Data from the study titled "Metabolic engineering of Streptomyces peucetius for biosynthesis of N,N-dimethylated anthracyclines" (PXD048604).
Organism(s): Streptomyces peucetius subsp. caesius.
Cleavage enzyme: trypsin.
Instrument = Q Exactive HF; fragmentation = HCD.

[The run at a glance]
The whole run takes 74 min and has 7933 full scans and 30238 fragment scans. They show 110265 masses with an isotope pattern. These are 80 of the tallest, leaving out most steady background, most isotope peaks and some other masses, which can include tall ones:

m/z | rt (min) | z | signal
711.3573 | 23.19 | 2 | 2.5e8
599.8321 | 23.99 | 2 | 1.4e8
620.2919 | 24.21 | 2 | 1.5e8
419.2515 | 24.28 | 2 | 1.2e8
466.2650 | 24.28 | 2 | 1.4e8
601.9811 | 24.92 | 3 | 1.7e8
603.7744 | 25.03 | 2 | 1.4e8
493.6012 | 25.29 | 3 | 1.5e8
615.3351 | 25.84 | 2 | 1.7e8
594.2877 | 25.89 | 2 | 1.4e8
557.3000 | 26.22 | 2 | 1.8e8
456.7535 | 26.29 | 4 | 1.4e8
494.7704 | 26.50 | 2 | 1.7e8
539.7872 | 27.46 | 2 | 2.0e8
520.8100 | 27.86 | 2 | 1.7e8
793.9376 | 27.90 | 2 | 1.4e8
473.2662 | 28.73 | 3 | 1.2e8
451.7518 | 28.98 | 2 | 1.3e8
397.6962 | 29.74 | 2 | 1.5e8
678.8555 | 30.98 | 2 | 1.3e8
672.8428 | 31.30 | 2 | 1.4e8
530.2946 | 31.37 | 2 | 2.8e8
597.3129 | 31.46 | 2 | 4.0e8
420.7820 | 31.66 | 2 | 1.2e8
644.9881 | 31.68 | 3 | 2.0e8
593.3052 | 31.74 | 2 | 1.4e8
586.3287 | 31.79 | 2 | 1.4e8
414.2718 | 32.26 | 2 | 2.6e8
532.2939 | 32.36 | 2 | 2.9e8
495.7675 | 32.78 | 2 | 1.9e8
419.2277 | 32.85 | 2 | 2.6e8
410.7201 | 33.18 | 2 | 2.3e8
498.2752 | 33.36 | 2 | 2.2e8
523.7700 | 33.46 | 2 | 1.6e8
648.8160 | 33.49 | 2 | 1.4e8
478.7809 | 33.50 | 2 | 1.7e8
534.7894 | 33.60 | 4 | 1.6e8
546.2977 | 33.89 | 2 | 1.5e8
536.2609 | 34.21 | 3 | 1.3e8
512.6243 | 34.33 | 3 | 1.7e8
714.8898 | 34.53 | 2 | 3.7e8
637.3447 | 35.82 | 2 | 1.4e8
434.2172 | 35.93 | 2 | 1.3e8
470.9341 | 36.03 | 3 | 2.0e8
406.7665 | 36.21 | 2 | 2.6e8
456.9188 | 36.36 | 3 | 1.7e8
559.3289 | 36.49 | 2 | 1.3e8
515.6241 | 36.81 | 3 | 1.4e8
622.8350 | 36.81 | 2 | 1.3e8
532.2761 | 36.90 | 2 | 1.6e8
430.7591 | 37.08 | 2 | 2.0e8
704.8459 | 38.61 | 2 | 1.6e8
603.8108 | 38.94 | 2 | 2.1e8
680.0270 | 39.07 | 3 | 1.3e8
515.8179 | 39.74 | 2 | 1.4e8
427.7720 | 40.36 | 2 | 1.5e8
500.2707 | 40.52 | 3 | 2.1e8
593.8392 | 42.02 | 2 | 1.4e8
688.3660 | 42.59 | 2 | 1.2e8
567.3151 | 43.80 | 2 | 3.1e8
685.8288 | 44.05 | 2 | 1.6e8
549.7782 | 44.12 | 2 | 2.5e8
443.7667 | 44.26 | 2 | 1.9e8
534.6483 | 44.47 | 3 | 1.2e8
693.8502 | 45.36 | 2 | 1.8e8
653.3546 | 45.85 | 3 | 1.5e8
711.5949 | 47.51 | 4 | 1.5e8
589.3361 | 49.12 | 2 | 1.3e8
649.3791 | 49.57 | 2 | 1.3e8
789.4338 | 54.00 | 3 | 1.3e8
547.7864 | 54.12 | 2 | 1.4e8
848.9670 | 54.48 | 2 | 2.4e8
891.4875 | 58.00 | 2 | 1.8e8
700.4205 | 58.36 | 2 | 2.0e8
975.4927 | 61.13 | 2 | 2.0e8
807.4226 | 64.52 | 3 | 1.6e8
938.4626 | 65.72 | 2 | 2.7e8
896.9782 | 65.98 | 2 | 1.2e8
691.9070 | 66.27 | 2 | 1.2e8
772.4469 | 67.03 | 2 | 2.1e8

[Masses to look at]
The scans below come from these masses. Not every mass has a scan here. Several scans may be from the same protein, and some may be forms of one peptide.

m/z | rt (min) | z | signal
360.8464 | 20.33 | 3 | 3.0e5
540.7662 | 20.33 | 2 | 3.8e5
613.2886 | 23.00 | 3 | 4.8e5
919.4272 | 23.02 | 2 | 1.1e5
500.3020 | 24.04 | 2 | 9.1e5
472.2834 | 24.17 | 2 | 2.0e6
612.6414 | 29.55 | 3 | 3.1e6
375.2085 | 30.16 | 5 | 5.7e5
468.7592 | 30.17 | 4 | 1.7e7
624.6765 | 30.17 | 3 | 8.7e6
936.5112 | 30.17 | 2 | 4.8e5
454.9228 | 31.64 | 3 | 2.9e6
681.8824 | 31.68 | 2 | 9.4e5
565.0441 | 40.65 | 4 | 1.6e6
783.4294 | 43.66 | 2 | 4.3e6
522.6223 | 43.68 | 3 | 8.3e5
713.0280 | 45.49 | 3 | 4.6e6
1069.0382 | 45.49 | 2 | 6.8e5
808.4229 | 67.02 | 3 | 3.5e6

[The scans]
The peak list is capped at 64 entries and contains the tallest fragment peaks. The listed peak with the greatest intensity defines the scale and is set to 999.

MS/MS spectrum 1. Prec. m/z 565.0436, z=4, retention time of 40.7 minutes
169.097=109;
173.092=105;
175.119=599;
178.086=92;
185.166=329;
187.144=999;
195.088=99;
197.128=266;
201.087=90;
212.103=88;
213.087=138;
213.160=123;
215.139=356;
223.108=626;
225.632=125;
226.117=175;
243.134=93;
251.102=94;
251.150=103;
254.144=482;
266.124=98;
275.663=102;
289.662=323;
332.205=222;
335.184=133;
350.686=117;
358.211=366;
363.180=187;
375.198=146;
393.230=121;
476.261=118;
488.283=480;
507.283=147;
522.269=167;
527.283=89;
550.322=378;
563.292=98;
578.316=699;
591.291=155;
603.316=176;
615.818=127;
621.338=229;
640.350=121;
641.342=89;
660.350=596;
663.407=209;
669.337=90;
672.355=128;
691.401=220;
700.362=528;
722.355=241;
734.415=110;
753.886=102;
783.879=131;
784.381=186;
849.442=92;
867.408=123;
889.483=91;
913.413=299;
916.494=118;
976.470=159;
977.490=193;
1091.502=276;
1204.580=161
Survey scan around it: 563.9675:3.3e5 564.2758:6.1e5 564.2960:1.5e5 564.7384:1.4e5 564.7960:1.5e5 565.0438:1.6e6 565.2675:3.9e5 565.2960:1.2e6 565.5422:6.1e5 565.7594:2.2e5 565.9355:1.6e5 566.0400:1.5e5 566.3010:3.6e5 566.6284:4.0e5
Peak annotations: 175.12 (y1 +R), 375.20 (y3 +AE), 488.28 (y4 +L), 603.32 (y5 +D), 700.36 (y6 +P), 350.69 (y6 2+), 976.47 (y8 +FE), 1091.50 (y9 +D), 1204.58 (y10 +L), 783.88 (y14 2+), 393.23 (b3 +RVH), 225.63 (b4 2+ +G), 507.28 (b5 +G), 254.14 (b5 2+), 578.32 (b6 +A), 289.66 (b6 2+), 691.40 (b7 +I), 527.28 (b11 2+), 641.34 (b13 2+ +LD), 977.49 (b19 2+), 550.32 (a6), 663.41 (a7), 226.12 (int. PAG), 266.12 (int. AGH), 363.18 (int. PAGH), 476.26 (int. PAGHL), 591.29 (int. PAGHLD), 784.38 (y14 2+ isotope)
Candidate peptides:
1) RVHGGAIPAGHLDFEPDLAER [very high]

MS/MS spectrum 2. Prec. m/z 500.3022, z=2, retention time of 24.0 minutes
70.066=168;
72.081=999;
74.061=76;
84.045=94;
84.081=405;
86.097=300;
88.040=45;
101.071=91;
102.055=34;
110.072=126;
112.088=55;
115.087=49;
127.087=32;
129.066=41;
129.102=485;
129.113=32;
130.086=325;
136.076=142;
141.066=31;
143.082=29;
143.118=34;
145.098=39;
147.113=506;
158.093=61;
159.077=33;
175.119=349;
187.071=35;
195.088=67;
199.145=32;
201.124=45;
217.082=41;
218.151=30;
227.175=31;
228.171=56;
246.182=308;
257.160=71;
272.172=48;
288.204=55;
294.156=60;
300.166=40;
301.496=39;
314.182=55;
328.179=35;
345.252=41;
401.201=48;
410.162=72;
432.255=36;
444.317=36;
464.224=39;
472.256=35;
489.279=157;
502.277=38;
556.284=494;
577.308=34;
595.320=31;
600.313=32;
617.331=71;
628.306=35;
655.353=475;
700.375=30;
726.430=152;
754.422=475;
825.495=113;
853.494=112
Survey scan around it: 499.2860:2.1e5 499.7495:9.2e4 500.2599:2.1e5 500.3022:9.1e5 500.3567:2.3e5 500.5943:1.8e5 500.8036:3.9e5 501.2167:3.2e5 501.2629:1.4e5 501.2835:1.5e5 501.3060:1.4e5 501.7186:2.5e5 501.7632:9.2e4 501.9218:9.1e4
Peak annotations: 147.11 (y1 +K), 246.18 (y2 +V), 345.25 (y3 +V), 444.32 (y4 +V), 556.28 (b4), 655.35 (b5 +V), 328.18 (b5 2+), 754.42 (b6 +V), 853.49 (b7 +V), 129.10 (y1-H2O), 130.09 (y1-NH3), 228.17 (y2-H2O), 726.43 (a6), 825.50 (a7), 199.15 (int. VV), 72.08 (immonium V), 84.08 (immonium K-NH3), 86.10 (immonium L/I), 88.04 (immonium D), 112.09 (immonium R-NH3), 129.11 (immonium R)
Candidate peptides:
1) [+57.0215]-RLNDVVVK [very low]
2) RLND[+57.0215]VVVK [very low]
The site of the modification is ambiguous.
Source protein: Large ribosomal subunit protein uL30 (rpmD, A0ABY6IDS8), if the peptide is right

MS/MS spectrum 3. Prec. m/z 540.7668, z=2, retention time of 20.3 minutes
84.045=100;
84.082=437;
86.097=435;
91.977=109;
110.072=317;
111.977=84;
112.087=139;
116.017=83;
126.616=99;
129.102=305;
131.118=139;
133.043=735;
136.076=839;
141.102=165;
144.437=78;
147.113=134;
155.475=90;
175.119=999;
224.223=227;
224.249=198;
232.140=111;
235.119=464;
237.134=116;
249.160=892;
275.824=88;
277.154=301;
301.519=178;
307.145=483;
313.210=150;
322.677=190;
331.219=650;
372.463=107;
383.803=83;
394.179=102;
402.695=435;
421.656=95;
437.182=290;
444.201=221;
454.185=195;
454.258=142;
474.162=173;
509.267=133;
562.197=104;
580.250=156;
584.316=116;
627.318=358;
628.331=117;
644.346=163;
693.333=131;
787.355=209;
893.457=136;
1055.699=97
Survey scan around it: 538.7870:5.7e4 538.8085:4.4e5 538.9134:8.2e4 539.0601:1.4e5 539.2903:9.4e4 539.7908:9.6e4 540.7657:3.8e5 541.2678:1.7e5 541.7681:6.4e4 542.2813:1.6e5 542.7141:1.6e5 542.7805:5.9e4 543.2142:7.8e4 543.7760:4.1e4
Peak annotations: 175.12 (y1 +R), 331.22 (y2 +R), 644.35 (y5 +PTD), 322.68 (y5 2+), 402.70 (y6 2+ +C[+57.0215]), 277.15 (b2 +YL), 437.18 (b3 +C[+57.0215]), 313.21 (y2-H2O), 627.32 (y5-NH3), 787.36 (y6-NH3), 394.18 (y6-NH3 2+), 249.16 (a2), 474.16 (int. C[+57.0215]PTD), 86.10 (immonium L/I), 112.09 (immonium R-NH3), 133.04 (immonium C(cam)), 136.08 (immonium Y)
Candidate peptides:
1) YLC[+57.0215]PTDRR [high]
Source protein: MarR family transcriptional regulator (OGH68_18460, A0ABY6I8D1)

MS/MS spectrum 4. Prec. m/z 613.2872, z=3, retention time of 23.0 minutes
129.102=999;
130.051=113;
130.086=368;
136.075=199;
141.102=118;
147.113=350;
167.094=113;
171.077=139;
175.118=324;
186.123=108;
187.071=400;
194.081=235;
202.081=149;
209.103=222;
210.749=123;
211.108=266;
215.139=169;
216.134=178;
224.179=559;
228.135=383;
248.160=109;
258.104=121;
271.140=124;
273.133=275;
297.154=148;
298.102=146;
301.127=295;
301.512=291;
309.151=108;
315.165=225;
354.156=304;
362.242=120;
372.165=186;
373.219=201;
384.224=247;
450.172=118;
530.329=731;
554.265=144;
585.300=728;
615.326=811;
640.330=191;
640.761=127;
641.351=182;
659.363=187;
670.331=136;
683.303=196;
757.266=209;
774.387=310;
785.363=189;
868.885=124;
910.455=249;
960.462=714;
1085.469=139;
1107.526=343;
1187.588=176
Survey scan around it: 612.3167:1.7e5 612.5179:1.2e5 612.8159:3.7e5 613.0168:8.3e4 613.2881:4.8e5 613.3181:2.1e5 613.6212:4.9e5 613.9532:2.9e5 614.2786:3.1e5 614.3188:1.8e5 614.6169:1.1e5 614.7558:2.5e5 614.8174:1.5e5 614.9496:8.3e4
Peak annotations: 147.11 (y1 +K), 362.24 (y3 +SK), 530.33 (y5 +PA), 659.36 (y6 +E), 774.39 (y7 +D), 960.46 (y9 +GE), 1107.53 (y10 +F), 554.27 (y10 2+), 228.14 (b2 +VQ), 129.10 (y1-H2O), 130.09 (y1-NH3), 641.35 (y6-H2O), 211.11 (b2-NH3), 384.22 (int. PASK)
Candidate peptides:
1) VQEGESTFGEDEPASKK [very high]
Source protein: NADH-quinone oxidoreductase subunit I (nuoI, A0ABY6I9Q6)

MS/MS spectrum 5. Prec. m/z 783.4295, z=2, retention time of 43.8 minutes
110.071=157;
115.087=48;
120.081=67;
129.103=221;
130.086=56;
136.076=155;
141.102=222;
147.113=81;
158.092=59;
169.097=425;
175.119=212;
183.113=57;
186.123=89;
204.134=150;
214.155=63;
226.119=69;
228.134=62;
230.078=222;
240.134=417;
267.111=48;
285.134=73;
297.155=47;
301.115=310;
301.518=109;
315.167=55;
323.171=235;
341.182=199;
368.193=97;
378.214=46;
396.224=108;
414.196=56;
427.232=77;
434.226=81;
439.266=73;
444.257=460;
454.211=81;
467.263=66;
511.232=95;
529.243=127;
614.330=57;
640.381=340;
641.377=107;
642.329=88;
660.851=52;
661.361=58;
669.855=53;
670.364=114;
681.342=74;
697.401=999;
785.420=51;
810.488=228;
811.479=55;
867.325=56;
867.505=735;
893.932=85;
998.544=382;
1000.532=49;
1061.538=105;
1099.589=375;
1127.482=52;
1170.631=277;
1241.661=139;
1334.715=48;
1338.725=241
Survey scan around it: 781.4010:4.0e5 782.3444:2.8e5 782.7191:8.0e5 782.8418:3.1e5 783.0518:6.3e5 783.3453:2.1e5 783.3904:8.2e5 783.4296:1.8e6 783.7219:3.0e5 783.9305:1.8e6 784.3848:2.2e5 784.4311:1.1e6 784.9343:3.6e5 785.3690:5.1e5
Peak annotations: 175.12 (y1 +R), 444.26 (y4 +PAT), 640.38 (y6 +PV), 697.40 (y7 +G), 810.49 (y8 +I), 867.51 (y9 +G), 998.54 (y10 +M), 1099.59 (y11 +T), 1170.63 (y12 +A), 1241.66 (y13 +A), 1338.73 (y14 +P), 669.86 (y14 2+), 228.13 (b3 +AGV), 396.22 (b5 +PA), 467.26 (b6 +A), 158.09 (y1-NH3), 427.23 (y4-NH3), 660.85 (y14-H2O 2+), 661.36 (y14-NH3 2+), 378.21 (b5-H2O), 681.34 (b8-H2O), 439.27 (a6), 141.10 (int. PA-CO), 169.10 (int. PA), 240.13 (int. PAA), 341.18 (int. PAAT), 529.24 (int. PAATMG)
Candidate peptides:
1) AGVPAATMGIGPVPATR [very high]

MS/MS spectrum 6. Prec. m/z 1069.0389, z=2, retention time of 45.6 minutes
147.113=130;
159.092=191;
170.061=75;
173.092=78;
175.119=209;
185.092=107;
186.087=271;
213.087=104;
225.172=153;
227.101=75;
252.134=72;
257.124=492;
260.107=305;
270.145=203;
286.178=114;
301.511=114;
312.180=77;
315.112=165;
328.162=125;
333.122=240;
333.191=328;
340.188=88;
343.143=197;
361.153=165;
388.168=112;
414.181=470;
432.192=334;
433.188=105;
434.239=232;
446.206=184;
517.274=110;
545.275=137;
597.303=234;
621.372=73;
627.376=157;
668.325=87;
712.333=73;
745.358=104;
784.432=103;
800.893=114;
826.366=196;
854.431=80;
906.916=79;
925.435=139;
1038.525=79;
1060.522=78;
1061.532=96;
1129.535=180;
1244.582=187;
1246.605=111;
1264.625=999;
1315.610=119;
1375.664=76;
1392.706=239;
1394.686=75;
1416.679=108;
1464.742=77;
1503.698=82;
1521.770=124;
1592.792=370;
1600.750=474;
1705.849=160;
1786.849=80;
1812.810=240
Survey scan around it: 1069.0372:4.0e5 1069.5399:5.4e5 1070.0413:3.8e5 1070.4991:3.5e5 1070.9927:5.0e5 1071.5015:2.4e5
Peak annotations: 147.11 (y1 +K), 333.19 (y2 +W), 434.24 (y3 +T), 597.30 (y4 +Y), 712.33 (y5 +D), 826.37 (y6 +N), 925.44 (y7 +V), 1038.53 (y8 +L), 1264.63 (y10 +PE), 1392.71 (y11 +K), 1521.77 (y12 +E), 1592.79 (y13 +A), 260.11 (b2 +VC[+57.0215]), 361.15 (b3 +T), 432.19 (b4 +A), 545.28 (b5 +I), 745.36 (b7 +AE), 1246.61 (y10-H2O), 343.14 (b3-H2O), 414.18 (b4-H2O), 1786.85 (b16-H2O), 1060.52 (precursor-NH3 2+), 173.09 (int. TA), 227.10 (int. PE), 286.18 (int. TAI), 315.11 (int. C[+57.0215]TA-H2O), 333.12 (int. C[+57.0215]TA), 340.19 (int. PEL), 446.21 (int. C[+57.0215]TAI), 668.33 (int. PELVND), 159.09 (immonium W)
Candidate peptides:
1) VC[+57.0215]TAIAEKPELVNDYTWK [very high]

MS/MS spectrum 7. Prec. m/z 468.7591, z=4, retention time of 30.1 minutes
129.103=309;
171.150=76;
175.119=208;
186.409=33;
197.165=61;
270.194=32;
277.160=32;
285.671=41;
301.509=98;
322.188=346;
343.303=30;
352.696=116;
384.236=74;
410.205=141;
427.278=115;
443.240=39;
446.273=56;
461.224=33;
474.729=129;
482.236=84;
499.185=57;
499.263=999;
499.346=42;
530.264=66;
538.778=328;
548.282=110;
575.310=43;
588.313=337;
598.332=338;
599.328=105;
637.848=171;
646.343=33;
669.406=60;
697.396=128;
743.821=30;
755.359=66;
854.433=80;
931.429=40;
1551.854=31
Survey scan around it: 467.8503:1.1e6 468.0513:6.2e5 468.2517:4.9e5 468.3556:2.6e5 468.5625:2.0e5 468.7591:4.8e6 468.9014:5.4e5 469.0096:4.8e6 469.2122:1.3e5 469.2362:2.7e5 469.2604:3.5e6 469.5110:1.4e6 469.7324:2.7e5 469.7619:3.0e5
Peak annotations: 175.12 (y1 +R), 322.19 (y2 +F), 548.28 (y4 +PE), 352.70 (y5 2+ +R), 410.21 (y6 2+ +D), 474.73 (y7 2+ +E), 538.78 (y8 2+ +K), 588.31 (y9 2+ +V), 637.85 (y10 2+ +V), 270.19 (b2 +RL), 384.24 (b3 +N), 499.26 (b4 +D), 598.33 (b5 +V), 697.40 (b6 +V), 931.43 (y7-NH3), 482.24 (b4-NH3), 669.41 (a6)
Candidate peptides:
1) RLNDVVVKEDRPEFR [very high]
Source protein: Large ribosomal subunit protein uL30 (rpmD, A0ABY6IDS8)

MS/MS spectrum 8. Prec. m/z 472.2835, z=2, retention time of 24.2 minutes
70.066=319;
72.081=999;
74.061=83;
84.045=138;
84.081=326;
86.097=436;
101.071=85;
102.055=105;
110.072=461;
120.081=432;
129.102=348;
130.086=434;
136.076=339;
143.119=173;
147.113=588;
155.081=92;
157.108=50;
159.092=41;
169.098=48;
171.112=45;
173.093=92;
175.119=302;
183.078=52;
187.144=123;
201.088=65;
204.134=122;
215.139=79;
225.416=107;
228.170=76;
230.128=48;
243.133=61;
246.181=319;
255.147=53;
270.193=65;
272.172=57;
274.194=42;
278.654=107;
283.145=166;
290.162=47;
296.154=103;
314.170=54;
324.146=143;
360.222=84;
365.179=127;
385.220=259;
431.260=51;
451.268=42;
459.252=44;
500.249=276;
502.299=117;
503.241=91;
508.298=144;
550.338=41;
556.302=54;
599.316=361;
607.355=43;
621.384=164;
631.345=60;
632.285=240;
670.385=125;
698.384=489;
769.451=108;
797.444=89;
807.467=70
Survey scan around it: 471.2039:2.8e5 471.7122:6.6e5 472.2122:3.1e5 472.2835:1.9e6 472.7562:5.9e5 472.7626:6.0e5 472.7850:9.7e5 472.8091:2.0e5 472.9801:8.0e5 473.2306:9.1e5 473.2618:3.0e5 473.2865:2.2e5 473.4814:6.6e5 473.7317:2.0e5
Peak annotations: 147.11 (y1 +K), 246.18 (y2 +V), 270.19 (b2 +RL), 385.22 (b3 +N[+0.9840]), 500.25 (b4 +D), 599.32 (b5 +V), 698.38 (b6 +V), 797.44 (b7 +V), 129.10 (y1-H2O), 130.09 (y1-NH3), 228.17 (y2-H2O), 769.45 (y7-H2O), 670.39 (a6), 314.17 (int. DVV), 72.08 (immonium V), 84.08 (immonium K-NH3), 86.10 (immonium L/I)
Candidate peptides:
1) RLN[+0.9840]DVVVK [very high]
Source protein: Large ribosomal subunit protein uL30 (rpmD, A0ABY6IDS8)

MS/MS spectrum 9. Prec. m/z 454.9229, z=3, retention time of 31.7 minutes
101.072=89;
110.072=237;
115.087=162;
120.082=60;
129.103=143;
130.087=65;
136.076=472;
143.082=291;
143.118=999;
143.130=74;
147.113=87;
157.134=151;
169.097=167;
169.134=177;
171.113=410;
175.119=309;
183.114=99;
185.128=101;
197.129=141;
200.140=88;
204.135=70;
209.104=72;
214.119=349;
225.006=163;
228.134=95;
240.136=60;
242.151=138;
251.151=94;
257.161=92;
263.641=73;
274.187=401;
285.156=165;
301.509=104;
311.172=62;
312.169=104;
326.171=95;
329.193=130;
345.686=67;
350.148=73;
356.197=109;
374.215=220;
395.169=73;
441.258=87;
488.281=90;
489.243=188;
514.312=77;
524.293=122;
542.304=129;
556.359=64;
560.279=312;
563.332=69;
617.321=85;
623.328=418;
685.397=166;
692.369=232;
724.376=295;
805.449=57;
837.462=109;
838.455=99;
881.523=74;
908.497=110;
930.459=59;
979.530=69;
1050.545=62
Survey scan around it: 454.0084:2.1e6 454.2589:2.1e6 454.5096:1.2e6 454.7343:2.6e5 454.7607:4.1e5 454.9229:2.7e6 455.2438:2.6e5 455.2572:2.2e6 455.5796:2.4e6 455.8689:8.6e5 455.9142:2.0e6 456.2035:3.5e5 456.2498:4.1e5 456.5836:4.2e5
Peak annotations: 175.12 (y1 +R), 274.19 (y2 +V), 263.64 (y4 2+ +HD), 623.33 (y5 +P), 312.17 (y5 2+), 724.38 (y6 +T), 837.46 (y7 +L), 908.50 (y8 +A), 979.53 (y9 +A), 171.11 (b2 +AV), 242.15 (b3 +A), 257.16 (y2-NH3), 143.12 (a2), 214.12 (int. AAA), 285.16 (int. AAAA), 350.15 (int. PHD), 110.07 (immonium H)
Candidate peptides:
1) AVAAAAALTPHDVR [very high]
Looks chimeric with: RVGGATYQVPVEVKPGR (4+), giving 329.19 (y3), 441.26 (b5), 542.30 (b6), 556.36 (y5), 685.40 (y6), 881.52 (y8)

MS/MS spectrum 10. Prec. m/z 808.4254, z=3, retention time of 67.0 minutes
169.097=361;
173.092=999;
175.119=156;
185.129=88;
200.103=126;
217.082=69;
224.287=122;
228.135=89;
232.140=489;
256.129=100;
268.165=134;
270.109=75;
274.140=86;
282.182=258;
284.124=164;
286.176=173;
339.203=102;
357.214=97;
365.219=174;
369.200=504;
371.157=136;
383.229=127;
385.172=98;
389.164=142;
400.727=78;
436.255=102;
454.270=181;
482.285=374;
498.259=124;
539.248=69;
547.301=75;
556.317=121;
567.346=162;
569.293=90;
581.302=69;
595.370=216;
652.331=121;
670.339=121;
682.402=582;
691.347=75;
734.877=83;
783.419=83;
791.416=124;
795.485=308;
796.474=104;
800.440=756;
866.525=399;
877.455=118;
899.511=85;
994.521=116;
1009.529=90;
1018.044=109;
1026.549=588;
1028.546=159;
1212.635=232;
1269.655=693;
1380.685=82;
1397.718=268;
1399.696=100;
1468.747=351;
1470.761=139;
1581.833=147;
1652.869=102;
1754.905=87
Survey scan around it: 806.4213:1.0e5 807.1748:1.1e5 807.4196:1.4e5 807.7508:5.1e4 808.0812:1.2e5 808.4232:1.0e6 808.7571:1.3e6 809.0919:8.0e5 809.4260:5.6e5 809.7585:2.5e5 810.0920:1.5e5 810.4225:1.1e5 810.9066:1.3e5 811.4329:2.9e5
Peak annotations: 175.12 (y1 +R), 232.14 (y2 +G), 369.20 (y3 +H), 482.29 (y4 +L), 595.37 (y5 +L), 682.40 (y6 +S), 795.49 (y7 +L), 866.53 (y8 +A), 1212.64 (y10 +WC[+57.0215]), 1269.66 (y11 +G), 1468.75 (y13 +AQ), 734.88 (y13 2+), 1581.83 (y14 +L), 791.42 (y14 2+), 1652.87 (y15 +A), 877.46 (y16 2+ +T), 1018.04 (y19 2+ +PAL), 173.09 (b2 +TA), 274.14 (b3 +T), 389.16 (b4 +D), 670.34 (b7 +PAL), 1026.55 (b11), 1397.72 (b14 +QGW), 1009.53 (y9-NH3), 256.13 (b3-H2O), 371.16 (b4-H2O), 539.25 (b6-H2O), 652.33 (b7-H2O), 1380.69 (b14-NH3), 169.10 (int. PA), 185.13 (int. AL), 200.10 (int. AQ), 217.08 (int. TD), 268.17 (int. ALT-H2O), 282.18 (int. PAL), 284.12 (int. DPA), 286.18 (int. ALT), 357.21 (int. ALTA), 383.23 (int. PALT), 385.17 (int. ATDP), 454.27 (int. PALTA), 567.35 (int. PALTAL)
Candidate peptides:
1) TATDPALTALAQGWC[+57.0215]ALSLLHGR [very high]
Source protein: MarR family transcriptional regulator (OGH68_18460, A0ABY6I8D1)

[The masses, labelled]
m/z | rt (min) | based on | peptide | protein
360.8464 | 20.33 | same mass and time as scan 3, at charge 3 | YLC[+57.0215]PTDRR | MarR family transcriptional regulator (A0ABY6I8D1)
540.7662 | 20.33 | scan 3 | YLC[+57.0215]PTDRR | MarR family transcriptional regulator (A0ABY6I8D1)
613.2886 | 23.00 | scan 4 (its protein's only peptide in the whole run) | VQEGESTFGEDEPASKK | nuoI (rests on one peptide)
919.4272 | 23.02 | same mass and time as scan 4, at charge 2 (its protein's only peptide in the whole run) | VQEGESTFGEDEPASKK | nuoI (rests on one peptide)
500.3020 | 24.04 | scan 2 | [+57.0215]-RLNDVVVK (only a guess) | rpmD, if the peptide is right
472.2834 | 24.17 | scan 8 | RLN[+0.9840]DVVVK | rpmD
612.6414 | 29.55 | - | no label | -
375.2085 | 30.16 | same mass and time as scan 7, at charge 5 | RLNDVVVKEDRPEFR | rpmD
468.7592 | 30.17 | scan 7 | RLNDVVVKEDRPEFR | rpmD
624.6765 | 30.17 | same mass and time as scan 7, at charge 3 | RLNDVVVKEDRPEFR | rpmD
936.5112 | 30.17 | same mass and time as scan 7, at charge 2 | RLNDVVVKEDRPEFR | rpmD
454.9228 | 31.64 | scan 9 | AVAAAAALTPHDVR | -
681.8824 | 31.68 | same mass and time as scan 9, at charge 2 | AVAAAAALTPHDVR | -
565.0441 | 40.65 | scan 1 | RVHGGAIPAGHLDFEPDLAER | -
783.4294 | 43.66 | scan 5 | AGVPAATMGIGPVPATR | -
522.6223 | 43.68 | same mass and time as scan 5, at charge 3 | AGVPAATMGIGPVPATR | -
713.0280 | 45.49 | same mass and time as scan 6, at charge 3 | VC[+57.0215]TAIAEKPELVNDYTWK | -
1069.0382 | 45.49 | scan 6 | VC[+57.0215]TAIAEKPELVNDYTWK | -
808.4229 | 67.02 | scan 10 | TATDPALTALAQGWC[+57.0215]ALSLLHGR | MarR family transcriptional regulator (A0ABY6I8D1)

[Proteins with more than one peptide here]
- Scans 3 and 10: 2 peptides of MarR family transcriptional regulator (OGH68_18460, A0ABY6I8D1). These scans cover residues 2-24 and 93-100 of its 155 residues.
- Scans 7 and 8: 2 peptides of Large ribosomal subunit protein uL30 (rpmD, A0ABY6IDS8). These scans cover residues 30-44 of its 60 residues. Scan 2 may belong here too.